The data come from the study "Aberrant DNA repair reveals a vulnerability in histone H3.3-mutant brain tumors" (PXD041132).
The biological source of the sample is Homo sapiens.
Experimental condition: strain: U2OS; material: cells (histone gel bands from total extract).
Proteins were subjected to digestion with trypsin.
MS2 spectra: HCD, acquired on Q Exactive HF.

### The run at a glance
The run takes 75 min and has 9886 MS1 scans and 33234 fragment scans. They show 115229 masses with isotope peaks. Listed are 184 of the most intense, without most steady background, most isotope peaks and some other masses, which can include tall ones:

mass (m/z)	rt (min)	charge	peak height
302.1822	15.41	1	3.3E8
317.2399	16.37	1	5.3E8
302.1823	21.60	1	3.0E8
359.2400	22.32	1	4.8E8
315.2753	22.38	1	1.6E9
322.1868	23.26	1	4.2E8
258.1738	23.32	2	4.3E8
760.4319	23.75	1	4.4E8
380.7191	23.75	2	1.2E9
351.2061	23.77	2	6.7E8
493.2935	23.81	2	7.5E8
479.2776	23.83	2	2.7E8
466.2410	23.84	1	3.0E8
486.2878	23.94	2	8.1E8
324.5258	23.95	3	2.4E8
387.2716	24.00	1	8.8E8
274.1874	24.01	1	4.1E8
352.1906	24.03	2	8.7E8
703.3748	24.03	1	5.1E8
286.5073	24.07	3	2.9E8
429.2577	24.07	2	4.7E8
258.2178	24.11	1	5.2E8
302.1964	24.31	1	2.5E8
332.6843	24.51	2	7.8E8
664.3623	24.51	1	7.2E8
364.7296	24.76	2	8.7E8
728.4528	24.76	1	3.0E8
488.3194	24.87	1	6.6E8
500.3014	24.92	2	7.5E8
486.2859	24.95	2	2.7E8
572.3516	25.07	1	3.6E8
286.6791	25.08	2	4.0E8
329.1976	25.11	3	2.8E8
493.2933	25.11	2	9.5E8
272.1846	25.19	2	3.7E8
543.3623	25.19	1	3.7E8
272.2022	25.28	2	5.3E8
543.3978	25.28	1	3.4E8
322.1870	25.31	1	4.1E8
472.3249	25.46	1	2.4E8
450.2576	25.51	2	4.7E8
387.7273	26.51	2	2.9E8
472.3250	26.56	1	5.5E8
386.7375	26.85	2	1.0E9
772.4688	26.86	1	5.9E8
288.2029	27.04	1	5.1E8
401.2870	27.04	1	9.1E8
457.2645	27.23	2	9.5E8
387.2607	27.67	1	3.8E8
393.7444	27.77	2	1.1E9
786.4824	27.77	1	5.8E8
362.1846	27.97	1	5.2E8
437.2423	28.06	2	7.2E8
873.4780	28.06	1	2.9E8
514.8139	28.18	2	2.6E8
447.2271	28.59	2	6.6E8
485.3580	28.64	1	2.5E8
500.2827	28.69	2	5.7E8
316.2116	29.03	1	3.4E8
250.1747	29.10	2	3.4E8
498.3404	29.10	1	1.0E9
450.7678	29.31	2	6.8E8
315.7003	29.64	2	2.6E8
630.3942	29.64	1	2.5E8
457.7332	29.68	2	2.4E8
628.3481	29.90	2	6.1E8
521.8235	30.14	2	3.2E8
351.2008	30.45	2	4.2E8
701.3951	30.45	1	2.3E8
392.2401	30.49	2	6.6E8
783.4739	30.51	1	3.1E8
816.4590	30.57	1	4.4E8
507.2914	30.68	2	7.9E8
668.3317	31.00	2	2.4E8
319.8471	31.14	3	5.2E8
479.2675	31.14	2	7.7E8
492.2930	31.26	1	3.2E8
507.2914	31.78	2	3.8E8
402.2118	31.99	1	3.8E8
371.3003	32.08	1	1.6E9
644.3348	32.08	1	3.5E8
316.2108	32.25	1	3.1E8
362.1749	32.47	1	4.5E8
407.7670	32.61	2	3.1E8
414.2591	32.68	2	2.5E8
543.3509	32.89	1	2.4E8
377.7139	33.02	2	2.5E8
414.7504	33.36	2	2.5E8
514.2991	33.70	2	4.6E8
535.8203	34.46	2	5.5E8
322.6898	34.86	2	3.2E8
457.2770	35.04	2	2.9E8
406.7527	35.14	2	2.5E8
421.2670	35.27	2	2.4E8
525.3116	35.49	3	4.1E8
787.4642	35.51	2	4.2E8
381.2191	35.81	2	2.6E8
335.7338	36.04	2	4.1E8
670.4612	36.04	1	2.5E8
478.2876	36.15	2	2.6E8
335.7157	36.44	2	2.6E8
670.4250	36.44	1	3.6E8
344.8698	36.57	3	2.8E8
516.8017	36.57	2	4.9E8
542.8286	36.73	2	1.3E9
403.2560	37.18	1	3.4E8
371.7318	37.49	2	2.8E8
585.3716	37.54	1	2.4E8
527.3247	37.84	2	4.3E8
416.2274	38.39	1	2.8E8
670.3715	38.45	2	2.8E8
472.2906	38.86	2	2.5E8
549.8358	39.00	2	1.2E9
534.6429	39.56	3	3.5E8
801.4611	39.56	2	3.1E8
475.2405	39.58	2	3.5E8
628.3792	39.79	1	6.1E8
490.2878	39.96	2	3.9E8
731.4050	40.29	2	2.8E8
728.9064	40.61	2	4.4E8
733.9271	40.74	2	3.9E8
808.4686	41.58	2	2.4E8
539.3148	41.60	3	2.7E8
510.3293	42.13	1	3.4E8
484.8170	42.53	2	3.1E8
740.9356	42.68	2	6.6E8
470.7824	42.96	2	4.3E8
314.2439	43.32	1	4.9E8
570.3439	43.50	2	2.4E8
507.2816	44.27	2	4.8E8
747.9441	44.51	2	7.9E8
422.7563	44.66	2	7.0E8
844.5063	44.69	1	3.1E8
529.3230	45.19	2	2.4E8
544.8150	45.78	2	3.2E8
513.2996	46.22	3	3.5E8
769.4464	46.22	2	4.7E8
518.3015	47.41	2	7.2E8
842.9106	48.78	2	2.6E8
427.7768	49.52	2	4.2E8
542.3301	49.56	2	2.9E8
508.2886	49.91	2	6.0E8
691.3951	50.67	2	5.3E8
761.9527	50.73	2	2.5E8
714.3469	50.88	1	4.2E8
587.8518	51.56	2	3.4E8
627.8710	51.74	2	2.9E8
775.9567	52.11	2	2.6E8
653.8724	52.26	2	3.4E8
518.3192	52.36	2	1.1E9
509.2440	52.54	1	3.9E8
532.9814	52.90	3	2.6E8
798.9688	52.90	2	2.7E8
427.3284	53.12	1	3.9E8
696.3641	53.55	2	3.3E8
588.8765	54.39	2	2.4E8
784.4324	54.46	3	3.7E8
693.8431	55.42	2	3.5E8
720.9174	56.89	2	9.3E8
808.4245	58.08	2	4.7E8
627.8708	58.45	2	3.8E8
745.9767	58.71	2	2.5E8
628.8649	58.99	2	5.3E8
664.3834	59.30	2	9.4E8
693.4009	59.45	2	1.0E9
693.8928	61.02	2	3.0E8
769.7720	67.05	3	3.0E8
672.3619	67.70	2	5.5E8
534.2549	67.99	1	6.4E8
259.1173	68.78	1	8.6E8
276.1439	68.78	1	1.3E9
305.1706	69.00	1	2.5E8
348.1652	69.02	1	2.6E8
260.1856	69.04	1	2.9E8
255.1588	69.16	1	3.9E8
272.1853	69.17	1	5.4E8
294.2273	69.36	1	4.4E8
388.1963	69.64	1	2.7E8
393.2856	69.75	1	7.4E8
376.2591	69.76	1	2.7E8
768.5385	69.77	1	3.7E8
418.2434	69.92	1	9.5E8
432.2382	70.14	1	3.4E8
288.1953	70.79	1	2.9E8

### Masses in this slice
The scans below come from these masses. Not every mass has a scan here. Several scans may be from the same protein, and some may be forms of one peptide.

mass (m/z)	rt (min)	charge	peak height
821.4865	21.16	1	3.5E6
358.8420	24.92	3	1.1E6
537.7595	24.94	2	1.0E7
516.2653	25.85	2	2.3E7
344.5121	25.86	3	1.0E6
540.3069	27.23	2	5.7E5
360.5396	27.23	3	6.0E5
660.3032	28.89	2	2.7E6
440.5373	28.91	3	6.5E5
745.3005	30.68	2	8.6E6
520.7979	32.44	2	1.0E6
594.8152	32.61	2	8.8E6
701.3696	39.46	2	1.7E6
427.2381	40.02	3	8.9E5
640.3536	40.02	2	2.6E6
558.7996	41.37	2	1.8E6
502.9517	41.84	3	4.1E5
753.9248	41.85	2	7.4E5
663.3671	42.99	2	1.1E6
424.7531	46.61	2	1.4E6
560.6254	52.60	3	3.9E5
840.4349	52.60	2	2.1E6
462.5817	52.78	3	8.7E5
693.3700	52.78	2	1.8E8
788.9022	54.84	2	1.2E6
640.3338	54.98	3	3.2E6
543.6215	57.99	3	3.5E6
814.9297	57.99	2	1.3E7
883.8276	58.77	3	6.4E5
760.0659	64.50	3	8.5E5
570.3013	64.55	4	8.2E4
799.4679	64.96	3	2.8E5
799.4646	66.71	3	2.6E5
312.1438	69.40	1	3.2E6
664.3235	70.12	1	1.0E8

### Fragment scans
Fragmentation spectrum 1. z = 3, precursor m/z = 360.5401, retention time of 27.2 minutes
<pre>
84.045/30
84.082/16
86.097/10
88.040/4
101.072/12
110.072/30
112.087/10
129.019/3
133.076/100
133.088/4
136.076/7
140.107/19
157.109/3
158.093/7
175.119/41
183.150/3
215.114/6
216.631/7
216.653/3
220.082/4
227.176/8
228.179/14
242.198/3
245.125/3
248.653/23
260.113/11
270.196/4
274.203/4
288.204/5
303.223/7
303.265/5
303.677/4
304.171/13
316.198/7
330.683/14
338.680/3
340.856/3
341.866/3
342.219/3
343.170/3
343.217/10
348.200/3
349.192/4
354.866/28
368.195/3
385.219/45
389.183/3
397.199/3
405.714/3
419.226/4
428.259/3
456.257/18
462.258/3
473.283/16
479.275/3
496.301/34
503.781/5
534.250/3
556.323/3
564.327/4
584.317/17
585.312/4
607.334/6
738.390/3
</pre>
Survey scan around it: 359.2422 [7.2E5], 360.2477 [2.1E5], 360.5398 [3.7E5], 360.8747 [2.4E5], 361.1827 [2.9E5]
Peak annotations: 175.119 (y1 +R); 496.301 (y3 +HK(prop)); 248.653 (y3(2+)); 348.200 (y5(2+) +AQ); 405.714 (y6(2+) +D); 462.258 (y7(2+) +I); 270.196 (b2 +RI); 385.219 (b3 +D); 456.257 (b4 +A); 584.317 (b5 +Q); 157.109 (y1-H2O); 158.093 (y1-NH3); 342.219 (y2-NH3); 479.275 (y3-NH3); 607.334 (y4-NH3); 304.171 (y4-NH3(2+)); 397.199 (y6-NH3(2+)); 368.195 (b3-NH3); 242.198 (a2); 556.323 (a5); 354.866 (precursor-NH3(3+)); 84.045 (Q-NH3 immonium); 86.097 (L/I immonium); 88.040 (D immonium); 101.072 (Q immonium); 110.072 (H immonium); 112.087 (R-NH3 immonium)
Top hit: RIDAQHK(prop)R, probability 0.90
From: Propionyl-CoA carboxylase beta chain, mitochondrial (PCCB, P05166)

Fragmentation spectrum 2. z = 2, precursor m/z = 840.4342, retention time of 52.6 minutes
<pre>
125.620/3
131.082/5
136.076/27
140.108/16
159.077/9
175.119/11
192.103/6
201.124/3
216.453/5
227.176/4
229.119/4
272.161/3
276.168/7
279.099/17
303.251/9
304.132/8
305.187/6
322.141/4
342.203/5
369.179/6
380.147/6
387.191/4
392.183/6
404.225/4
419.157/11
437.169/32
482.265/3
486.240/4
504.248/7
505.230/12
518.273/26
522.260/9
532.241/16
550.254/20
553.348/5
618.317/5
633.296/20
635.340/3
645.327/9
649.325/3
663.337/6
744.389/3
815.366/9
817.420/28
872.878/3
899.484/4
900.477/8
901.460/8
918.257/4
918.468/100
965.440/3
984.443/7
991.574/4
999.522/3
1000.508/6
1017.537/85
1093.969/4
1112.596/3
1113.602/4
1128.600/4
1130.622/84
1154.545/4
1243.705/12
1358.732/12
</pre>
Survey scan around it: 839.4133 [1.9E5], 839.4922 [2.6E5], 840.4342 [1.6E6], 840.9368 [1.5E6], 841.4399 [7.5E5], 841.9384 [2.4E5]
Peak annotations: 175.119 (y1 +R); 276.168 (y2 +T); 404.225 (y3 +Q); 518.273 (y4 +N); 633.296 (y5 +D); 817.420 (y6 +K(prop)); 918.468 (y7 +T); 1017.537 (y8 +V); 1130.622 (y9 +L); 1243.705 (y10 +I); 1358.732 (y11 +D); 159.077 (b2 +GT); 322.141 (b3 +Y); 437.169 (b4 +D); 550.254 (b5 +I); 663.337 (b6 +L); 999.522 (y8-H2O); 1000.508 (y8-NH3); 1113.602 (y9-NH3); 304.132 (b3-H2O); 419.157 (b4-H2O); 532.241 (b5-H2O); 645.327 (b6-H2O); 744.389 (b7-H2O); 131.082 (a2); 522.260 (a5); 635.340 (a6); 201.124 (internal-VT); 227.176 (internal-IL); 229.119 (internal-DI); 279.099 (internal-YD); 342.203 (internal-DIL); 380.147 (internal-TYD); 392.183 (internal-YDI); 136.076 (Y immonium)
Top hit: GTYDILVTK(prop)DNQTR, probability 0.90
From: cAMP-dependent protein kinase type II-alpha regulatory subunit (PRKAR2A, P13861)

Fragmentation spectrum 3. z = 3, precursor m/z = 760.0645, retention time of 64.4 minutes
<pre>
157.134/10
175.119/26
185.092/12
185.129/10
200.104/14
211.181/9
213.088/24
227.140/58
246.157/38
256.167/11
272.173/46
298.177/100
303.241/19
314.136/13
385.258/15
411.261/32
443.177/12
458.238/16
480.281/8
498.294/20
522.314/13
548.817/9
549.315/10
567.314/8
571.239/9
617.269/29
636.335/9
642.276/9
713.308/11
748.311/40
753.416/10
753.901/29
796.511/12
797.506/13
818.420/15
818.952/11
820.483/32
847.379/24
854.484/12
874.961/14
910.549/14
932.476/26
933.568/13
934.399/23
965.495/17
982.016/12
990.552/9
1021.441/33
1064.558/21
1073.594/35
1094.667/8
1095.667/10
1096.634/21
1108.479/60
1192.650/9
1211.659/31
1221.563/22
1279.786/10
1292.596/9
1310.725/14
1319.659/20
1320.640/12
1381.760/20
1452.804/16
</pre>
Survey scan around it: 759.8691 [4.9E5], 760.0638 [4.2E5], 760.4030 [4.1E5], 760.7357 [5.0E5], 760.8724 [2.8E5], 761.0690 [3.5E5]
Peak annotations: 175.119 (y1 +R); 272.173 (y2 +P); 385.258 (y3 +L); 522.314 (y4 +H); 820.483 (y6 +NK(prop)); 933.568 (y7 +I); 1096.634 (y8 +Y); 548.817 (y8(2+)); 1211.659 (y9 +D); 1310.725 (y10 +V); 1381.760 (y11 +A); 1452.804 (y12 +A); 854.484 (y15(2+) +AAL); 213.088 (b2 +PD); 314.136 (b3 +T); 443.177 (b4 +E); 571.239 (b5 +Q); 642.276 (b6 +A); 713.308 (b7 +A); 185.092 (a2); 256.167 (internal-AAL); 549.315 (internal-INK(prop)H)
Top hit: PDTEQAALAAVDYINK(prop)HLPR, probability 0.90
From: Alpha-2-HS-glycoprotein (AHSG, P12763, Bos taurus), a common contaminant

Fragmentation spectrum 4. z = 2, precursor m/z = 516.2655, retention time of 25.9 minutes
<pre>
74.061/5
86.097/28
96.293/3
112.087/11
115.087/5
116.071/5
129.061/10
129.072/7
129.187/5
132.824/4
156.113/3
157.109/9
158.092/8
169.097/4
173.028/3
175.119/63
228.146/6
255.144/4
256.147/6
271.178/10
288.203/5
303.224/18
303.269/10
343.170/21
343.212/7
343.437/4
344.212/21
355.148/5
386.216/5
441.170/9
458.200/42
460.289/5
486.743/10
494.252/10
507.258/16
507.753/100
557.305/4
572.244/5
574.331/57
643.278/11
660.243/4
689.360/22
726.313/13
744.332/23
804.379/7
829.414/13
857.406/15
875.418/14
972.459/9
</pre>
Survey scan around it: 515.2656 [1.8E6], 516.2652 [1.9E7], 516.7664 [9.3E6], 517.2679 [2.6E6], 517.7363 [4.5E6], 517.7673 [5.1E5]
Peak annotations: 175.119 (y1 +R); 288.203 (y2 +I); 460.289 (y4 +AT); 574.331 (y5 +N); 689.360 (y6 +D); 804.379 (y7 +D); 875.418 (y8 +A); 228.146 (b2 +RA); 343.170 (b3 +D); 458.200 (b4 +D); 572.244 (b5 +N); 643.278 (b6 +A); 744.332 (b7 +T); 857.406 (b8 +I); 157.109 (y1-H2O); 158.092 (y1-NH3); 271.178 (y2-NH3); 557.305 (y5-NH3); 441.170 (b4-NH3); 726.313 (b7-H2O); 829.414 (a8); 507.258 (precursor-H2O(2+)); 507.753 (precursor-NH3(2+)); 74.061 (T immonium); 86.097 (L/I immonium); 112.087 (R-NH3 immonium)
Top hit: RADDNATIR, probability 0.99
From: Eukaryotic translation initiation factor 3 subunit G (EIF3G, O75821)

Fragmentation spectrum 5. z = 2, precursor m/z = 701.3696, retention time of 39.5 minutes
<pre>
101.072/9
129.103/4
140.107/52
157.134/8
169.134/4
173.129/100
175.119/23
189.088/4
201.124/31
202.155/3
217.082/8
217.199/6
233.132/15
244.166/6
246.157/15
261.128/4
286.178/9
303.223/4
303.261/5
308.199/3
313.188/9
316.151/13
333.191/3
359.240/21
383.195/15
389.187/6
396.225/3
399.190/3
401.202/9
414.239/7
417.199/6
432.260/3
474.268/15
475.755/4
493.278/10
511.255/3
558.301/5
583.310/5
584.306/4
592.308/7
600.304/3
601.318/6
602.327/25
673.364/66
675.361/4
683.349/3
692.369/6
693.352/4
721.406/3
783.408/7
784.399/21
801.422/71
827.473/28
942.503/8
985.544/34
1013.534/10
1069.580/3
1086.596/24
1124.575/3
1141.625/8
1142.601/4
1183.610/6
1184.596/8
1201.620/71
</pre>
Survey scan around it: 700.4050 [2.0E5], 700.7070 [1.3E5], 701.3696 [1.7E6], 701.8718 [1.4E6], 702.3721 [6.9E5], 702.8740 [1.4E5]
Peak annotations: 175.119 (y1 +R); 246.157 (y2 +A); 359.240 (y3 +L); 474.268 (y4 +D); 602.327 (y5 +Q); 673.364 (y6 +A); 801.422 (y7 +Q); 985.544 (y8 +K(prop)); 493.278 (y8(2+)); 1086.596 (y9 +T); 1201.620 (y10 +D); 201.124 (b2 +TV); 316.151 (b3 +D); 417.199 (b4 +T); 601.318 (b5 +K(prop)); 783.408 (y7-H2O); 784.399 (y7-NH3); 1183.610 (y10-H2O); 1184.596 (y10-NH3); 592.308 (y10-H2O(2+)); 399.190 (b4-H2O); 583.310 (b5-H2O); 173.129 (a2); 692.369 (precursor-H2O(2+)); 189.088 (internal-DT-CO); 217.082 (internal-DT); 286.178 (internal-TK(prop)); 313.188 (internal-K(prop)Q); 383.195 (internal-DTK(prop)-H2O); 401.202 (internal-DTK(prop)); 101.072 (Q immonium)
Top hit: TVDTK(prop)QAQDLAR, probability 0.90
From: Isoform 2B of GTPase KRas (KRAS, P01116-2) (or a close relative)

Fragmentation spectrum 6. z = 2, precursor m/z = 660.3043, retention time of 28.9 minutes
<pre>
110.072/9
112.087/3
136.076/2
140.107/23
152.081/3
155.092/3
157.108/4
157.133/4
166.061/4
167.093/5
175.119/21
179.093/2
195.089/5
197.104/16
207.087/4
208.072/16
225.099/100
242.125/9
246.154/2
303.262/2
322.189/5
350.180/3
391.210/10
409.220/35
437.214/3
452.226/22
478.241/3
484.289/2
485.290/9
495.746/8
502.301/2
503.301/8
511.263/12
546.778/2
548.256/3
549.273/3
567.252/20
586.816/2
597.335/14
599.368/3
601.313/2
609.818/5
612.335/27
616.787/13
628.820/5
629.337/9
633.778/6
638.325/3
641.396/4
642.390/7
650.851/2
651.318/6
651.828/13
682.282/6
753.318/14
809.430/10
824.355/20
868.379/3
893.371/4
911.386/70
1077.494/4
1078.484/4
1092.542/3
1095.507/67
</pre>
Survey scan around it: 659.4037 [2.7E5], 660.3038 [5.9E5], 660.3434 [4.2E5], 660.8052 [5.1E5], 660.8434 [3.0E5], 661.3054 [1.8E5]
Peak annotations: 175.119 (y1 +R); 452.226 (y3 +YN); 567.252 (y4 +D); 682.282 (y5 +D); 753.318 (y6 +A); 824.355 (y7 +A); 911.386 (y8 +S); 1095.507 (y9 +K(prop)); 548.256 (y9(2+)); 616.787 (y10(2+) +H); 225.099 (b2 +SH); 409.220 (b3 +K(prop)); 638.325 (b6 +SAA); 868.379 (b8 +DD); 157.108 (y1-H2O); 893.371 (y8-H2O); 1077.494 (y9-H2O); 1078.484 (y9-NH3); 207.087 (b2-H2O); 391.210 (b3-H2O); 478.241 (b4-H2O); 549.273 (b5-H2O); 197.104 (a2); 322.189 (internal-HK(prop)); 110.072 (H immonium); 112.087 (R-NH3 immonium); 136.076 (Y immonium)
Top hit: SHK(prop)SAADDYNR, probability 0.90
From: Sorting nexin-6 (SNX6, Q9UNH7)

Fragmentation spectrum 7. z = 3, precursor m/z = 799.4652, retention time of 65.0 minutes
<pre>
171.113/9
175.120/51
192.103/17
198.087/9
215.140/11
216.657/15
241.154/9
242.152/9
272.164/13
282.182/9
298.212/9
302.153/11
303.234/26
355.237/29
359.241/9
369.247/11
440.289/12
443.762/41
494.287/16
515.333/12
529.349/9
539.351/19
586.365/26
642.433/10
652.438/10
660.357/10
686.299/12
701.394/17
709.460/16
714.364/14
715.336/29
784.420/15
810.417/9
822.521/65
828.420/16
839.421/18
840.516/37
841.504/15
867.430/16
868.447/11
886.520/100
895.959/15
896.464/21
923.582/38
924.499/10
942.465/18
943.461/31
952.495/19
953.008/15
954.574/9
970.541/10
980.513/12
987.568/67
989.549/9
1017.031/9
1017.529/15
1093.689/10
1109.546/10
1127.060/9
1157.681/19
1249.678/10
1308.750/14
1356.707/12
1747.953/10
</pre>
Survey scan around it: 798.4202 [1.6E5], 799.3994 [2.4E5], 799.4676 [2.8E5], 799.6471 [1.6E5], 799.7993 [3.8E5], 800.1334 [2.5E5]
Peak annotations: 175.120 (y1 +R); 529.349 (y4 +QLI); 642.433 (y5 +L); 886.520 (y7 +PM(ox)); 443.762 (y7(2+)); 987.568 (y8 +T); 494.287 (y8(2+)); 1157.681 (y10 +GI); 171.113 (b2 +VA); 355.237 (b3 +K(prop)); 539.351 (b4 +K(prop)); 652.438 (b5 +L); 709.460 (b6 +G); 840.516 (b7 +M); 822.521 (y7-CH4SO); 970.541 (y8-NH3); 989.549 (b19-H2O(2+)); 242.152 (internal-IAG); 302.153 (internal-LGM); 440.289 (internal-AK(prop)K(prop))
Top hit: VAK(prop)K(prop)LGMIAGGTGITPM(ox)LQLIR, probability 0.90
From: NADH-cytochrome b5 reductase 1 (CYB5R1, Q9UHQ9)

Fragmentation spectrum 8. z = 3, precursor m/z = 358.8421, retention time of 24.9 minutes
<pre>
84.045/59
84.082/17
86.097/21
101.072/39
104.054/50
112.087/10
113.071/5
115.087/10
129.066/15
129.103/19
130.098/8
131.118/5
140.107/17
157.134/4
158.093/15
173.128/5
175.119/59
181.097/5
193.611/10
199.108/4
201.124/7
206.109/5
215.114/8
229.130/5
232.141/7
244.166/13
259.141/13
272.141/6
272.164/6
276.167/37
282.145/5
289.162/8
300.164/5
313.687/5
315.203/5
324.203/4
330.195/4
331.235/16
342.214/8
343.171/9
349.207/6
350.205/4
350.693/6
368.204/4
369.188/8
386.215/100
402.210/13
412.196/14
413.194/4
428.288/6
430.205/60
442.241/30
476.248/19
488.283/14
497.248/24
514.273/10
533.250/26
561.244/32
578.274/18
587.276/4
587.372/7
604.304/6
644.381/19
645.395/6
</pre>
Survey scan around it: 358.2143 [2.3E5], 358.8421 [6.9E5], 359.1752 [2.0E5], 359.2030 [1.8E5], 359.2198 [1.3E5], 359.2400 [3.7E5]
Peak annotations: 175.119 (y1 +R); 289.162 (y2 +N); 386.215 (y3 +P); 193.611 (y3(2+)); 514.273 (y4 +Q); 343.171 (b3 +RGE); 430.205 (b4 +S); 561.244 (b5 +M); 158.093 (y1-NH3); 368.204 (y3-H2O); 369.188 (y3-NH3); 497.248 (y4-NH3); 412.196 (b4-H2O); 402.210 (a4); 533.250 (a5); 84.045 (E-H2O immonium); 101.072 (Q immonium); 104.054 (M immonium); 112.087 (R-NH3 immonium)
Top hit: RGESMQPNR, probability 0.99
From: Eukaryotic translation initiation factor 3 subunit G (EIF3G, O75821)

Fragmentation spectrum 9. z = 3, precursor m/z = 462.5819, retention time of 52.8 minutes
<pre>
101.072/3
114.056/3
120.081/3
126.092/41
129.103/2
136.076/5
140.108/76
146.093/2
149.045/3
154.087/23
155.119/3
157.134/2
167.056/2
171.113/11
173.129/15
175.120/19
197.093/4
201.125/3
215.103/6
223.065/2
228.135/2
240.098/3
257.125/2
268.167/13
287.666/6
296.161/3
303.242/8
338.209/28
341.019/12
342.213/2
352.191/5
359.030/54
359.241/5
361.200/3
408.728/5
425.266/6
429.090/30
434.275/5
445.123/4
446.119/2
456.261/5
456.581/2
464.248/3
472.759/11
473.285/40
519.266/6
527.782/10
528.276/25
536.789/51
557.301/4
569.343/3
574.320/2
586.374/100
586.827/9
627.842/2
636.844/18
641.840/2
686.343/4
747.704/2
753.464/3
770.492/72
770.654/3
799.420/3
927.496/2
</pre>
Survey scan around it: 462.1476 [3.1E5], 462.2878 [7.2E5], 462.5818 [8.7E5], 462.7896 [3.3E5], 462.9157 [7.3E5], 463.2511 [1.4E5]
Peak annotations: 175.120 (y1 +R); 361.200 (y2 +W); 574.320 (y4 +GR); 287.666 (y4(2+)); 352.191 (y5(2+) +E); 408.728 (y6(2+) +L); 472.759 (y7(2+) +Q); 536.789 (y8(2+) +Q); 636.844 (y10(2+) +TV); 114.056 (b1 +(ac)-A); 215.103 (b2 +T); 557.301 (y4-NH3); 686.343 (y5-NH3); 799.420 (y6-NH3); 927.496 (y7-NH3); 464.248 (y7-NH3(2+)); 527.782 (y8-H2O(2+)); 528.276 (y8-NH3(2+)); 627.842 (y10-H2O(2+)); 197.093 (b2-H2O); 296.161 (b3-H2O); 456.581 (precursor-H2O(3+)); 456.261 (internal-LEGR); 101.072 (Q immonium)
Top hit: (ac)-ATVQQLEGRWR, probability 0.99
From: Fatty acid-binding protein 5 (FABP5, Q01469)

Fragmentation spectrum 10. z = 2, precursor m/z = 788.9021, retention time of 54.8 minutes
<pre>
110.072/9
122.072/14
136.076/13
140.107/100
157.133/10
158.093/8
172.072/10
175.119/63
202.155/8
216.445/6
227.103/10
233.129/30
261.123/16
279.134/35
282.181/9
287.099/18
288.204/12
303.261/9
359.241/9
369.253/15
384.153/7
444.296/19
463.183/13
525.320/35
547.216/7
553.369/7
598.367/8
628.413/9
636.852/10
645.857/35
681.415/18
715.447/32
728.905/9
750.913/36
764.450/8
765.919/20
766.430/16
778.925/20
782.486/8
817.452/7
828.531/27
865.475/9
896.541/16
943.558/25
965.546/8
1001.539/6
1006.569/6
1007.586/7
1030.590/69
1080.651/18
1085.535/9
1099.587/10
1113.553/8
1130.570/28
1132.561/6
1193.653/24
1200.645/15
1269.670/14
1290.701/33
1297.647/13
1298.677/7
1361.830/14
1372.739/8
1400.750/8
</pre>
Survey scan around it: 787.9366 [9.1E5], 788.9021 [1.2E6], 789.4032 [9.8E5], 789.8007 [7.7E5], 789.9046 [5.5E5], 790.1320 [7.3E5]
Peak annotations: 175.119 (y1 +R); 288.204 (y2 +L); 444.296 (y4 +GV); 628.413 (y5 +K(prop)); 715.447 (y6 +S); 828.531 (y7 +L); 943.558 (y8 +D); 1030.590 (y9 +S); 1193.653 (y10 +Y); 1290.701 (y11 +P); 645.857 (y11(2+)); 172.072 (b3 +GGG); 287.099 (b4 +D); 384.153 (b5 +P); 547.216 (b6 +Y); 158.093 (y1-NH3); 636.852 (y11-H2O(2+)); 463.183 (internal-DPYS); 136.076 (Y immonium)
Top hit: GGGDPYSDLSK(prop)GVLR, probability 0.90
From: Metal transporter CNNM3 (CNNM3, Q8NE01)

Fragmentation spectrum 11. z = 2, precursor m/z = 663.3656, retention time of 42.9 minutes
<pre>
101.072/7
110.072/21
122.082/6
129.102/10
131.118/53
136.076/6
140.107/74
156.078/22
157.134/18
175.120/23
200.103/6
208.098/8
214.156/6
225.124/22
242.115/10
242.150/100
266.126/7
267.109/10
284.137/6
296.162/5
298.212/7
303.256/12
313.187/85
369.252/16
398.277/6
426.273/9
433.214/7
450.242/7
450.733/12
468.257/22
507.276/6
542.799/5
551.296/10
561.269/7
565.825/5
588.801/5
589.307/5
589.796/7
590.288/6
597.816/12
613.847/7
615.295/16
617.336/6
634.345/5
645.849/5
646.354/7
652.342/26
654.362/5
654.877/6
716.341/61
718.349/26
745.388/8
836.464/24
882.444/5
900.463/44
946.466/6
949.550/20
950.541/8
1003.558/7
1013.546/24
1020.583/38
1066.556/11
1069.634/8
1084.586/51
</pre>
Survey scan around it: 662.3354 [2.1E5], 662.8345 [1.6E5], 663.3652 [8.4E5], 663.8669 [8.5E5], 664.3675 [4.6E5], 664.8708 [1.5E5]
Peak annotations: 156.078 (y1 +H); 284.137 (y2 +Q); 468.257 (y3 +K(prop)); 615.295 (y4 +M(ox)); 716.341 (y5 +T); 900.463 (y6 +K(prop)); 450.733 (y6(2+)); 1013.546 (y7 +L); 507.276 (y7(2+)); 1084.586 (y8 +A); 542.799 (y8(2+)); 242.150 (b2 +LQ); 313.187 (b3 +A); 426.273 (b4 +L); 266.126 (y2-H2O); 267.109 (y2-NH3); 551.296 (y4-CH4SO); 652.342 (y5-CH4SO); 836.464 (y6-CH4SO); 882.444 (y6-H2O); 949.550 (y7-CH4SO); 1020.583 (y8-CH4SO); 597.816 (y9-H2O(2+)); 225.124 (b2-NH3); 296.162 (b3-NH3); 214.156 (a2); 398.277 (a4); 654.362 (precursor-H2O(2+)); 200.103 (internal-QA); 298.212 (internal-LK(prop)); 369.252 (internal-ALK(prop)); 433.214 (internal-K(prop)TM(ox)); 561.269 (internal-TM(ox)K(prop)Q); 617.336 (internal-K(prop)TM(ox)K(prop)); 101.072 (Q immonium); 110.072 (H immonium)
Top hit: LQALK(prop)TM(ox)K(prop)QH, probability 0.90
From: CAAX prenyl protease 1 homolog (ZMPSTE24, O75844)

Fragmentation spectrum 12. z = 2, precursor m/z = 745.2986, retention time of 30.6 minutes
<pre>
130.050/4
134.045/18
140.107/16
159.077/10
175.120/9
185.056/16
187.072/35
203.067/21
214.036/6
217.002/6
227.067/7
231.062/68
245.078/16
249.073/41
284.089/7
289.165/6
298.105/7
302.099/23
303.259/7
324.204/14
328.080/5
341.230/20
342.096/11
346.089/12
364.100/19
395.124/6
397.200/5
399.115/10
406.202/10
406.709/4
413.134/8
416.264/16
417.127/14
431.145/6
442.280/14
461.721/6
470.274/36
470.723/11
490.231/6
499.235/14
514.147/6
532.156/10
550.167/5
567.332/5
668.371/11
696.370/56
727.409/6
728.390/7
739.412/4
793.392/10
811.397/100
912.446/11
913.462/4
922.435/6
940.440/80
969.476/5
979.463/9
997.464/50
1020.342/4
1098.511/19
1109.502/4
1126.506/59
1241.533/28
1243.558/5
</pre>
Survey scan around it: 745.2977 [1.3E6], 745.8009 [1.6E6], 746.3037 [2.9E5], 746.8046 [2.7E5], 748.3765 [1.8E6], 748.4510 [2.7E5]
Peak annotations: 134.045 (y1 +D); 249.073 (y2 +D); 364.100 (y3 +D); 550.167 (y5 +GE); 341.230 (b2 +(prop)-KR); 470.274 (b3 +E); 567.332 (b4 +P); 696.370 (b5 +E); 811.397 (b6 +D); 406.202 (b6(2+)); 940.440 (b7 +E); 470.723 (b7(2+)); 997.464 (b8 +G); 499.235 (b8(2+)); 1126.506 (b9 +E); 1241.533 (b10 +D); 231.062 (y2-H2O); 346.089 (y3-H2O); 532.156 (y5-H2O); 324.204 (b2-NH3); 793.392 (b6-H2O); 397.200 (b6-H2O(2+)); 922.435 (b7-H2O); 461.721 (b7-H2O(2+)); 490.231 (b8-H2O(2+)); 442.280 (a3); 668.371 (a5); 912.446 (a7); 1098.511 (a9); 159.077 (internal-EG-CO); 187.072 (internal-EG); 227.067 (internal-ED-H2O); 245.078 (internal-ED); 284.089 (internal-DEG-H2O); 302.099 (internal-DEG); 417.127 (internal-GEDD); 431.145 (internal-EDEG)
Top hit: (prop)-KREPEDEGEDDD, probability 0.65; K(prop)REPEDEGEDDD, probability 0.20
From: Acidic leucine-rich nuclear phosphoprotein 32 family member A (ANP32A, P39687)

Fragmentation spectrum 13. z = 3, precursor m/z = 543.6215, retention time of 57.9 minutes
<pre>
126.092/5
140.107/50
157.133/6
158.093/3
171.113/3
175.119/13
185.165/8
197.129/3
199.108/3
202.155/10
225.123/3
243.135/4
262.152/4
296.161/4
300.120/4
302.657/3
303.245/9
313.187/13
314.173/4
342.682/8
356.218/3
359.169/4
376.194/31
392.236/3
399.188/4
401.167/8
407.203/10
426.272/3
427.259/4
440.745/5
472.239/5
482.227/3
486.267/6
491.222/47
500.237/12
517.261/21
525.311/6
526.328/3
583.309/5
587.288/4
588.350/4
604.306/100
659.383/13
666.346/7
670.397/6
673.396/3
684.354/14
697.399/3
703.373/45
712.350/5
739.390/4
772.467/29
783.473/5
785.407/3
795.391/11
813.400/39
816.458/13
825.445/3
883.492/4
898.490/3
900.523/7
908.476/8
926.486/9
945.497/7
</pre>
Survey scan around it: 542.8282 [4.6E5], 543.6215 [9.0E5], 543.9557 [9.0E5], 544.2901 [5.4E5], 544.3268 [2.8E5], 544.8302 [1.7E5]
Peak annotations: 175.119 (y1 +R); 262.152 (y2 +S); 376.194 (y3 +N); 491.222 (y4 +D); 604.306 (y5 +L); 302.657 (y5(2+)); 703.373 (y6 +V); 816.458 (y7 +L); 945.497 (y8 +E); 199.108 (b2 +TP); 401.167 (b4 +SD); 500.237 (b5 +V); 684.354 (b6 +K(prop)); 342.682 (b6(2+)); 813.400 (b7 +E); 407.203 (b7(2+)); 926.486 (b8 +L); 158.093 (y1-NH3); 359.169 (y3-NH3); 482.227 (b5-H2O); 666.346 (b6-H2O); 795.391 (b7-H2O); 908.476 (b8-H2O); 171.113 (a2); 472.239 (a5); 785.407 (a7); 898.490 (a8); 225.123 (internal-EL-H2O); 243.135 (internal-EL); 296.161 (internal-K(prop)E-H2O); 300.120 (internal-PSD); 314.173 (internal-K(prop)E); 399.188 (internal-PSDV); 427.259 (internal-K(prop)EL); 526.328 (internal-VK(prop)EL); 583.309 (internal-PSDVK(prop)); 712.350 (internal-PSDVK(prop)E)
Top hit: TPSDVK(prop)ELVLDNSR, probability 0.90
From: Acidic leucine-rich nuclear phosphoprotein 32 family member A (ANP32A, P39687)

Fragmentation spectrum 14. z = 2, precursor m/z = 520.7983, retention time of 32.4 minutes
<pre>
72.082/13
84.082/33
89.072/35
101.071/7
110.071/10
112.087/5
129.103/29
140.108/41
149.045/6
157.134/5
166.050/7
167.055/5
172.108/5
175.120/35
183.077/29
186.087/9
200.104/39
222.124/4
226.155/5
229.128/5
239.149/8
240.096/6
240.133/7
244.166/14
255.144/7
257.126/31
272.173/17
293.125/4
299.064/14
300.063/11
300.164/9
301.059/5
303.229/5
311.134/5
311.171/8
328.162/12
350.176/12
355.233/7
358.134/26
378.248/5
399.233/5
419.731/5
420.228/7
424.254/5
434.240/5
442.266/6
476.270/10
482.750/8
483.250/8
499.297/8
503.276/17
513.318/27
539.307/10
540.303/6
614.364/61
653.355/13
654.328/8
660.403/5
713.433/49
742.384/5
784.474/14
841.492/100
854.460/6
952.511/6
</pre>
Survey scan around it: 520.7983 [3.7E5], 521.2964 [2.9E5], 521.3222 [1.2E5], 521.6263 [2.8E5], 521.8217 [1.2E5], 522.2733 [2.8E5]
Peak annotations: 175.120 (y1 +R); 272.173 (y2 +P); 513.318 (y4 +GK(prop)); 614.364 (y5 +T); 713.433 (y6 +V); 784.474 (y7 +A); 841.492 (y8 +G); 200.104 (b2 +AQ); 257.126 (b3 +G); 328.162 (b4 +A); 255.144 (y2-NH3); 476.270 (y9-H2O(2+)); 183.077 (b2-NH3); 240.096 (b3-NH3); 311.134 (b4-NH3); 172.108 (a2); 229.128 (a3); 186.087 (internal-QG); 442.266 (internal-VTGK(prop)); 72.082 (V immonium); 101.071 (Q immonium); 112.087 (R-NH3 immonium)
Top hit: AQGAVTGK(prop)PR, probability 0.90
From: DNA repair protein XRCC1 (XRCC1, P18887)

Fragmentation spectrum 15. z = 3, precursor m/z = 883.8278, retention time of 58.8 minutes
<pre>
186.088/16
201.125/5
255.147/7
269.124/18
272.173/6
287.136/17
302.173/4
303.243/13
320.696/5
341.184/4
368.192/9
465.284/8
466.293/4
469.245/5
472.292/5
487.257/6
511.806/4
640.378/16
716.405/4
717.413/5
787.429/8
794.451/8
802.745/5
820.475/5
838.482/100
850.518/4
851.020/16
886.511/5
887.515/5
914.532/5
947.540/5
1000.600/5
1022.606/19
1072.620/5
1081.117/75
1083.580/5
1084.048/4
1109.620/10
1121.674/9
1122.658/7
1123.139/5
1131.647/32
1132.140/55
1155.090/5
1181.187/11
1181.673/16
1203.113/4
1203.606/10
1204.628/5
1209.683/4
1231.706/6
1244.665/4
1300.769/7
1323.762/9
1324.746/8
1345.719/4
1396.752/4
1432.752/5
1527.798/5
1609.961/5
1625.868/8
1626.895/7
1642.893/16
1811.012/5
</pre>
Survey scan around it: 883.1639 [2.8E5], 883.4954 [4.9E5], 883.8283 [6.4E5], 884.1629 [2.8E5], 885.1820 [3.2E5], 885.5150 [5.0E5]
Peak annotations: 272.173 (y2 +PR); 640.378 (y6); 320.696 (y6(2+)); 838.482 (y8 +PT); 1022.606 (y9 +K(prop)); 511.806 (y9(2+)); 1121.674 (y10 +V); 947.540 (y17(2+)); 1081.117 (y20(2+) +PAV); 1131.647 (y21(2+) +T); 1181.187 (y22(2+) +V); 1231.706 (y23(2+) +T); 186.088 (b2 +AN); 287.136 (b3 +T); 487.257 (b5 +VT); 1209.683 (b12); 1625.868 (b16); 255.147 (y2-NH3); 820.475 (y8-H2O); 1072.620 (y20-NH3(2+)); 1123.139 (y21-NH3(2+)); 269.124 (b3-H2O); 368.192 (b4-H2O); 469.245 (b5-H2O); 1181.673 (a12); 201.125 (internal-TV); 302.173 (internal-TVT); 1132.140 (y21(2+) isotope)
Top hit: ANTVTPAVGRLEVSMVK(prop)PTPGLTPR with an M+2 precursor, probability 0.40; none of these, probability 0.60
From: Borealin (CDCA8, Q53HL2), if the peptide is right

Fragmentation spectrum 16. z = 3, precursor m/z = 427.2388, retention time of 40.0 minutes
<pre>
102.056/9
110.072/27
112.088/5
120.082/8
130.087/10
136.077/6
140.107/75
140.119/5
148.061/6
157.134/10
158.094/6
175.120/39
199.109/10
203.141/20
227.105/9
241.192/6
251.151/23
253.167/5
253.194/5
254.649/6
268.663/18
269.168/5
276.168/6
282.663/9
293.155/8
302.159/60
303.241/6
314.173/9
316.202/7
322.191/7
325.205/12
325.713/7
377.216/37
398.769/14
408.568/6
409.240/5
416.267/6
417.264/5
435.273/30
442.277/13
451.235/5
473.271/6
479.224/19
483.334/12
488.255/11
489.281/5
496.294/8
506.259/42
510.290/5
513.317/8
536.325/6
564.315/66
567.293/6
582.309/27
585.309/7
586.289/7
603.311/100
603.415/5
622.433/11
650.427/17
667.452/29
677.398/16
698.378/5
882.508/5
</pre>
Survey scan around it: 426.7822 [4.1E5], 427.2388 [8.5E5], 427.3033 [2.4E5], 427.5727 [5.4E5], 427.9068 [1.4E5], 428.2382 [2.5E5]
Peak annotations: 175.120 (y1 +R); 276.168 (y2 +T); 377.216 (y3 +T); 506.259 (y4 +E); 603.311 (y5 +P); 302.159 (y5(2+)); 251.151 (b2 +LH); 435.273 (b3 +K(prop)); 564.315 (b4 +E); 282.663 (b4(2+)); 677.398 (b5 +I); 158.094 (y1-NH3); 586.289 (y5-NH3); 293.155 (y5-H2O(2+)); 417.264 (b3-H2O); 199.109 (internal-PE-CO); 227.105 (internal-PE); 314.173 (internal-K(prop)E); 322.191 (internal-HK(prop)); 451.235 (internal-HK(prop)E); 102.056 (E immonium); 110.072 (H immonium); 112.088 (R-NH3 immonium)
Top hit: LHK(prop)EIPETTR, probability 0.90
From: U4/U6 small nuclear ribonucleoprotein Prp4 (PRPF4, O43172)

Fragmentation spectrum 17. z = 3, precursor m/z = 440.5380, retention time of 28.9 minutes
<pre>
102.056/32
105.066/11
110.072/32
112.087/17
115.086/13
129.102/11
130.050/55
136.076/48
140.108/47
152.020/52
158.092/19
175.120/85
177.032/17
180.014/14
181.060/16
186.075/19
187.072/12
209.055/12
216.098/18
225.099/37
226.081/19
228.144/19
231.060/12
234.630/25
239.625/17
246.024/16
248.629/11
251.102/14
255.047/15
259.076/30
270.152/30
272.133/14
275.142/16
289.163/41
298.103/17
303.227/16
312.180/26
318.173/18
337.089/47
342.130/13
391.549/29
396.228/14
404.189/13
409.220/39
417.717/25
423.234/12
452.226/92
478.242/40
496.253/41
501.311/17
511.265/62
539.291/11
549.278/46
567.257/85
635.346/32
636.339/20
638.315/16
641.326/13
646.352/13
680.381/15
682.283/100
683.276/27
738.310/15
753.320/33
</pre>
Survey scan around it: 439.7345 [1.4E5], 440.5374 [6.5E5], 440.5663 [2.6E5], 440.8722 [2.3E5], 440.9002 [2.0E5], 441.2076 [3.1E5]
The same neutral mass as scan 6, in a different charge state and at about the same time. Recurring here: that scan's b2, b3, y1, y3, y4, y5 and y6.
Peak annotations: 175.120 (y1 +R); 289.163 (y2 +N); 452.226 (y3 +Y); 567.257 (y4 +D); 682.283 (y5 +D); 753.320 (y6 +A); 225.099 (b2 +SH); 409.220 (b3 +K(prop)); 496.253 (b4 +S); 248.629 (b4(2+)); 158.092 (y1-NH3); 272.133 (y2-NH3); 478.242 (b4-H2O); 239.625 (b4-H2O(2+)); 549.278 (b5-H2O); 275.142 (b5-H2O(2+)); 187.072 (internal-AD); 231.060 (internal-DD); 110.072 (H immonium); 112.087 (R-NH3 immonium); 136.076 (Y immonium)
Top hit: SHK(prop)SAADDYNR, probability 0.90
From: Sorting nexin-6 (SNX6, Q9UNH7)

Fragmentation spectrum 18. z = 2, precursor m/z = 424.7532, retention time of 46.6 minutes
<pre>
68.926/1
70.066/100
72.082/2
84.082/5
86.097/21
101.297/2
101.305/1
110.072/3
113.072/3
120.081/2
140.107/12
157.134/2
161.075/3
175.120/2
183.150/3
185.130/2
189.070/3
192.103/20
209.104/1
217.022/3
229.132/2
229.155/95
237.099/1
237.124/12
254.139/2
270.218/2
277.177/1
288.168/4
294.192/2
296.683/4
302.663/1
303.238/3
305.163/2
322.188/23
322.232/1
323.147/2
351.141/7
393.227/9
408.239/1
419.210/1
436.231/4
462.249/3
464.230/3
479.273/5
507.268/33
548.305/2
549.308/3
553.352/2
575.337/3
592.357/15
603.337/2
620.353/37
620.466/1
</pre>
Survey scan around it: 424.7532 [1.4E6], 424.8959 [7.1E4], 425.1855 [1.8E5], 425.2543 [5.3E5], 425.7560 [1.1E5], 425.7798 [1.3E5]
Peak annotations: 229.155 (y2 +PL); 322.188 (b2 +K(prop)H); 393.227 (b3 +A); 507.268 (b4 +N); 254.139 (b4(2+)); 620.353 (b5 +I); 305.163 (b2-NH3); 157.134 (a1); 294.192 (a2); 479.273 (a4); 592.357 (a5); 209.104 (internal-HA); 323.147 (internal-HAN); 436.231 (internal-HANI); 70.066 (P immonium); 86.097 (L/I immonium); 110.072 (H immonium)
Top hit: K(prop)HANIPL, probability 0.80; none of these, probability 0.20
From: Propionyl-CoA carboxylase beta chain, mitochondrial (PCCB, P05166), if the peptide is right

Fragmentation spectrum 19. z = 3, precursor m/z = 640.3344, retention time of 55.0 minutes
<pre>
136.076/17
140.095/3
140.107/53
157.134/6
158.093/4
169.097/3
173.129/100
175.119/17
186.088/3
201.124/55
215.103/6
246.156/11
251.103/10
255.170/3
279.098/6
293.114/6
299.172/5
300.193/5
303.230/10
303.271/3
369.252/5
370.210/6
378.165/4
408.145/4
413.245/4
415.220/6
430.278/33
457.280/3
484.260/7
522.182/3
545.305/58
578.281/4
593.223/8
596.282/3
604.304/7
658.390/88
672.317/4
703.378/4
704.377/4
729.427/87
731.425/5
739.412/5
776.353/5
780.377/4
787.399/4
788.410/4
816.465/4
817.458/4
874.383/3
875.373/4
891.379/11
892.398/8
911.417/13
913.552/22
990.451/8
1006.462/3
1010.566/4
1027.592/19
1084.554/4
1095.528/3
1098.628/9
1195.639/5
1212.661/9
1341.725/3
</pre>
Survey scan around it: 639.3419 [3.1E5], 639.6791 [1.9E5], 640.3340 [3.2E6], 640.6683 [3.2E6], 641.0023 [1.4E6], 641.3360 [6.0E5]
Peak annotations: 175.119 (y1 +R); 246.156 (y2 +A); 430.278 (y3 +K(prop)); 545.305 (y4 +D); 658.390 (y5 +L); 729.427 (y6 +A); 913.552 (y7 +K(prop)); 457.280 (y7(2+)); 1027.592 (y8 +N); 1098.628 (y9 +A); 1212.661 (y10 +N); 1341.725 (y11 +E); 201.124 (b2 +SL); 300.193 (b3 +V); 415.220 (b4 +D); 578.281 (b5 +Y); 892.398 (b8 +ENA); 1006.462 (b9 +N); 158.093 (y1-NH3); 413.245 (y3-NH3); 1010.566 (y8-NH3); 1195.639 (y10-NH3); 875.373 (b8-NH3); 173.129 (a2); 186.088 (internal-NA); 215.103 (internal-VD); 251.103 (internal-DY-CO); 279.098 (internal-DY); 293.114 (internal-YE); 299.172 (internal-NK(prop)); 369.252 (internal-K(prop)AL); 370.210 (internal-ANK(prop)); 378.165 (internal-VDY); 522.182 (internal-DYEN); 136.076 (Y immonium)
Top hit: SLVDYENANK(prop)ALDK(prop)AR, probability 0.90
From: Sorting nexin-6 (SNX6, Q9UNH7)

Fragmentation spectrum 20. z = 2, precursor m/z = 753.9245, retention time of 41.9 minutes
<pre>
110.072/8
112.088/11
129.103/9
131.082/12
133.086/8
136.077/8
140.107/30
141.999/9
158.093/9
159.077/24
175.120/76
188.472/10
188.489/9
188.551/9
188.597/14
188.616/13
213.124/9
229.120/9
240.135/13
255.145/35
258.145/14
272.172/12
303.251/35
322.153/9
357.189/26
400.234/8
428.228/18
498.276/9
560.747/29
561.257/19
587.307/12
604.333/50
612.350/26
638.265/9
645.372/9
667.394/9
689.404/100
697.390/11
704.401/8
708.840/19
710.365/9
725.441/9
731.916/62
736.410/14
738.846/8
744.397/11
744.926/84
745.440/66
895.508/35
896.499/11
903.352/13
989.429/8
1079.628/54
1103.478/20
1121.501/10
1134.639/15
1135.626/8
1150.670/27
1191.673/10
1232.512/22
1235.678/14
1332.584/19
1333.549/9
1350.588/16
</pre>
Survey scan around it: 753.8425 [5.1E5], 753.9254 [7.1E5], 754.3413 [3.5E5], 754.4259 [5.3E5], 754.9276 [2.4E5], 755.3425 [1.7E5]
Peak annotations: 175.120 (y1 +R); 272.172 (y2 +P); 612.350 (y6); 725.441 (y7 +L); 1079.628 (y11); 1150.670 (y12 +A); 689.404 (y14(2+) +AR); 357.189 (b3 +EAR); 428.228 (b4 +A); 895.508 (b9); 1134.639 (b12 +PAA); 1235.678 (b13 +T); 158.093 (y1-NH3); 255.145 (y2-NH3); 498.276 (y5-NH3); 645.372 (y13-NH3(2+)); 400.234 (a4); 744.926 (precursor-H2O(2+)); 131.082 (internal-AS-CO); 159.077 (internal-AS); 240.135 (internal-APA); 258.145 (internal-ASV); 112.088 (R-NH3 immonium)
Top hit: EARAPASVLPAATPR, probability 0.99
From: cAMP-dependent protein kinase type II-alpha regulatory subunit (PRKAR2A, P13861)

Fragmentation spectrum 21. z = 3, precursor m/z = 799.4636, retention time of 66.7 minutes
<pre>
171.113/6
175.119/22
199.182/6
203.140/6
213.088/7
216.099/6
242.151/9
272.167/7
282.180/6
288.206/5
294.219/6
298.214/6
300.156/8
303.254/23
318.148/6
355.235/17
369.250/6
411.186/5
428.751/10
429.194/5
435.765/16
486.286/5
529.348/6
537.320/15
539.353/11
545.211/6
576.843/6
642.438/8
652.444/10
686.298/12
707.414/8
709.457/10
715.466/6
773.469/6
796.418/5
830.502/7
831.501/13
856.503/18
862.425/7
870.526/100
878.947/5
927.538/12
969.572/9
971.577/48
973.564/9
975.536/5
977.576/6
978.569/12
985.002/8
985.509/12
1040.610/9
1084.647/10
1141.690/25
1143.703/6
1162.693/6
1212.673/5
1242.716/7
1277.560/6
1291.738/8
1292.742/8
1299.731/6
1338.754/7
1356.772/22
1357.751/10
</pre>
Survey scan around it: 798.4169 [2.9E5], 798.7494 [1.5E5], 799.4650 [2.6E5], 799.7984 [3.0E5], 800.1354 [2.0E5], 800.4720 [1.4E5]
Same precursor as scan 7, but 2 min later. A modification may sit on another residue here, which would move the fragments between the two sites. Shared peaks include scan 7's b2, b3, b4, b5, b6, y1, y4 and y5.
Peak annotations: 175.119 (y1 +R); 288.206 (y2 +I); 529.348 (y4 +QL); 642.438 (y5 +L); 773.469 (y6 +M); 870.526 (y7 +P); 435.765 (y7(2+)); 971.577 (y8 +T); 486.286 (y8(2+)); 1084.647 (y9 +I); 1141.690 (y10 +G); 1242.716 (y11 +T); 1299.731 (y12 +G); 1356.772 (y13 +G); 171.113 (b2 +VA); 355.235 (b3 +K(prop)); 539.353 (b4 +K(prop)); 652.444 (b5 +L); 709.457 (b6 +G); 856.503 (b7 +M(ox)); 428.751 (b7(2+)); 969.572 (b8 +I); 1040.610 (b9 +A); 1338.754 (y13-H2O); 216.099 (internal-GGT); 242.151 (internal-LQ); 298.214 (internal-K(prop)L); 318.148 (internal-LGM(ox)); 369.250 (internal-K(prop)K(prop))
Top hit: VAK(prop)K(prop)LGM(ox)IAGGTGITPMLQLIR, probability 0.90
From: NADH-cytochrome b5 reductase 1 (CYB5R1, Q9UHQ9)

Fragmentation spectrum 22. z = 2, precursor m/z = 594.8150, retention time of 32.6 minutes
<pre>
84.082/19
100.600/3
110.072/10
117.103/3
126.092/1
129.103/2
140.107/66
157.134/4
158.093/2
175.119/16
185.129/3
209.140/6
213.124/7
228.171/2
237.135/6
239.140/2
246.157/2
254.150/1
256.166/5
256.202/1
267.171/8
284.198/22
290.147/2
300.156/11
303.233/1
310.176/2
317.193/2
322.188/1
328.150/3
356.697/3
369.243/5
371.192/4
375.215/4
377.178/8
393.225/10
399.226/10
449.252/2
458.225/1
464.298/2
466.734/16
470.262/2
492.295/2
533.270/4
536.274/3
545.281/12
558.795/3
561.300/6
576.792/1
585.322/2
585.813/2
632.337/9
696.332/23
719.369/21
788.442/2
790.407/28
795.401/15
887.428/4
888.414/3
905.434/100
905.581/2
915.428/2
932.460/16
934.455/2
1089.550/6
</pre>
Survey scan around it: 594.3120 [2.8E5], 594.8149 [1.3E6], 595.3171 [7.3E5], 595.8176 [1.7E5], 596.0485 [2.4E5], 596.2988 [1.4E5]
Peak annotations: 175.119 (y1 +R); 290.147 (y2 +D); 377.178 (y3 +S); 561.300 (y4 +K(prop)); 632.337 (y5 +A); 719.369 (y6 +S); 790.407 (y7 +A); 905.434 (y8 +D); 1089.550 (y9 +K(prop)); 545.281 (y9(2+)); 284.198 (b2 +VK(prop)); 399.226 (b3 +D); 470.262 (b4 +A); 158.093 (y1-NH3); 887.428 (y8-H2O); 888.414 (y8-NH3); 536.274 (y9-H2O(2+)); 267.171 (b2-NH3); 256.202 (a2); 585.813 (precursor-H2O(2+)); 228.171 (internal-AK(prop)-CO); 256.166 (internal-AK(prop)); 300.156 (internal-K(prop)D); 371.192 (internal-K(prop)DA); 458.225 (internal-K(prop)DAS)
Top hit: VK(prop)DASAK(prop)SDR, probability 0.90
From: Sorting nexin-6 (SNX6, Q9UNH7)

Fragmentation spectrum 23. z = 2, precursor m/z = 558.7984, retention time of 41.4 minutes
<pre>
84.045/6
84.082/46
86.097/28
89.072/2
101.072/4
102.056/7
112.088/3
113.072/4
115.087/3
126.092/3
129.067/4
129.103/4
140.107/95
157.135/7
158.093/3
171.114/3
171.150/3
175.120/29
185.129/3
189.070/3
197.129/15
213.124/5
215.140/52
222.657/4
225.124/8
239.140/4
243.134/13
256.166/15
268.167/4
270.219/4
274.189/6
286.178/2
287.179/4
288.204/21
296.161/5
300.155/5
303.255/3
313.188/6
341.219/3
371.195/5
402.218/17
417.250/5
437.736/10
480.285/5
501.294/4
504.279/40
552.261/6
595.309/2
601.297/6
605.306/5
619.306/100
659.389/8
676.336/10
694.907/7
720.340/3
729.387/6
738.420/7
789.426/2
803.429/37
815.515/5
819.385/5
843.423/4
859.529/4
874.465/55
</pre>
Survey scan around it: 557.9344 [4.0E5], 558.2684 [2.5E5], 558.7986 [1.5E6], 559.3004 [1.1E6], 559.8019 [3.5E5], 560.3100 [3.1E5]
Peak annotations: 175.120 (y1 +R); 288.204 (y2 +L); 417.250 (y3 +E); 504.279 (y4 +S); 619.306 (y5 +D); 803.429 (y6 +K(prop)); 402.218 (y6(2+)); 874.465 (y7 +A); 437.736 (y7(2+)); 243.134 (b2 +EL); 158.093 (y1-NH3); 601.297 (y5-H2O); 225.124 (b2-H2O); 296.161 (b3-H2O); 480.285 (b4-H2O); 595.309 (b5-H2O); 102.056 (a1); 215.140 (a2); 286.178 (a3); 157.135 (internal-LA-CO); 185.129 (internal-LA); 256.166 (internal-AK(prop)); 300.155 (internal-K(prop)D); 371.195 (internal-AK(prop)D); 84.045 (E-H2O immonium); 86.097 (L/I immonium); 112.088 (R-NH3 immonium)
Top hit: ELAK(prop)DSELR, probability 0.90
From: KRR1 small subunit processome component homolog (KRR1, Q13601)

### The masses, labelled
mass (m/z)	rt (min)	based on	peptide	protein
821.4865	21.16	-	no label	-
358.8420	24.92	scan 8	RGESMQPNR	EIF3G
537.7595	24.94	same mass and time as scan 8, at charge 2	RGESMQPNR	EIF3G
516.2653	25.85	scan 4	RADDNATIR	EIF3G
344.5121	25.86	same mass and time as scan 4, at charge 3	RADDNATIR	EIF3G
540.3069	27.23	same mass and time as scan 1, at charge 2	RIDAQHK(prop)R	PCCB
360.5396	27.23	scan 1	RIDAQHK(prop)R	PCCB
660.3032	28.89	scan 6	SHK(prop)SAADDYNR	SNX6
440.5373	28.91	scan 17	SHK(prop)SAADDYNR	SNX6
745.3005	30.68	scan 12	(prop)-KREPEDEGEDDD (site uncertain)	ANP32A
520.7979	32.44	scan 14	AQGAVTGK(prop)PR	XRCC1
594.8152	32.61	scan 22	VK(prop)DASAK(prop)SDR	SNX6
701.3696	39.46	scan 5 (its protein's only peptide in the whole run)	TVDTK(prop)QAQDLAR	KRAS (or a close relative) (rests on one peptide)
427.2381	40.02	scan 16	LHK(prop)EIPETTR	PRPF4
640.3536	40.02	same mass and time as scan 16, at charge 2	LHK(prop)EIPETTR	PRPF4
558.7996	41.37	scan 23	ELAK(prop)DSELR	KRR1
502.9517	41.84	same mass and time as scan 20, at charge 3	EARAPASVLPAATPR	PRKAR2A
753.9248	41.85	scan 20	EARAPASVLPAATPR	PRKAR2A
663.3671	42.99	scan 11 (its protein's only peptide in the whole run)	LQALK(prop)TM(ox)K(prop)QH	ZMPSTE24 (rests on one peptide)
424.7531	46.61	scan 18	K(prop)HANIPL (uncertain)	PCCB, if the peptide is right
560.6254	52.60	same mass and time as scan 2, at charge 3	GTYDILVTK(prop)DNQTR	PRKAR2A
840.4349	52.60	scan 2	GTYDILVTK(prop)DNQTR	PRKAR2A
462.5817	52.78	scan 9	(ac)-ATVQQLEGRWR	FABP5
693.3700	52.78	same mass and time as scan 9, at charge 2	(ac)-ATVQQLEGRWR	FABP5
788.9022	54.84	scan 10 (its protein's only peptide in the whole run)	GGGDPYSDLSK(prop)GVLR	CNNM3 (rests on one peptide)
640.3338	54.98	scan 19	SLVDYENANK(prop)ALDK(prop)AR	SNX6
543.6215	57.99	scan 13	TPSDVK(prop)ELVLDNSR	ANP32A
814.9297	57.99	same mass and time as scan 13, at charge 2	TPSDVK(prop)ELVLDNSR	ANP32A
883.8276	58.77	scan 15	ANTVTPAVGRLEVSMVK(prop)PTPGLTPR with an M+2 precursor (only a guess)	CDCA8, if the peptide is right
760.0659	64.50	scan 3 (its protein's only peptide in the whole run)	PDTEQAALAAVDYINK(prop)HLPR	AHSG of Bos taurus, a contaminant (rests on one peptide)
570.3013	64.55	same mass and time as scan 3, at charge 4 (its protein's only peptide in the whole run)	PDTEQAALAAVDYINK(prop)HLPR	AHSG of Bos taurus, a contaminant (rests on one peptide)
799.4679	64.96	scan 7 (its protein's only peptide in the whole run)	VAK(prop)K(prop)LGMIAGGTGITPM(ox)LQLIR	CYB5R1 (rests on one peptide)
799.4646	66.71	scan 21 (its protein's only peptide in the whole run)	VAK(prop)K(prop)LGM(ox)IAGGTGITPMLQLIR	CYB5R1 (rests on one peptide)
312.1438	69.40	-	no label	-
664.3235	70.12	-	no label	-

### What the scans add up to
- Scans 2 and 20: 2 peptides of cAMP-dependent protein kinase type II-alpha regulatory subunit (PRKAR2A, P13861). These scans cover residues 42-56 and 182-195 of its 404 residues.
- Scans 4 and 8: 2 peptides of Eukaryotic translation initiation factor 3 subunit G (EIF3G, O75821). These scans cover residues 225-242 of its 320 residues.
- Scans 6, 17, 19 and 22: 3 peptides of Sorting nexin-6 (SNX6, Q9UNH7). These scans cover residues 224-233, 237-247 and 316-331 of its 406 residues.
- Scans 12 and 13: 2 peptides of Acidic leucine-rich nuclear phosphoprotein 32 family member A (ANP32A, P39687). These scans cover residues 15-28 and 238-249 of its 249 residues.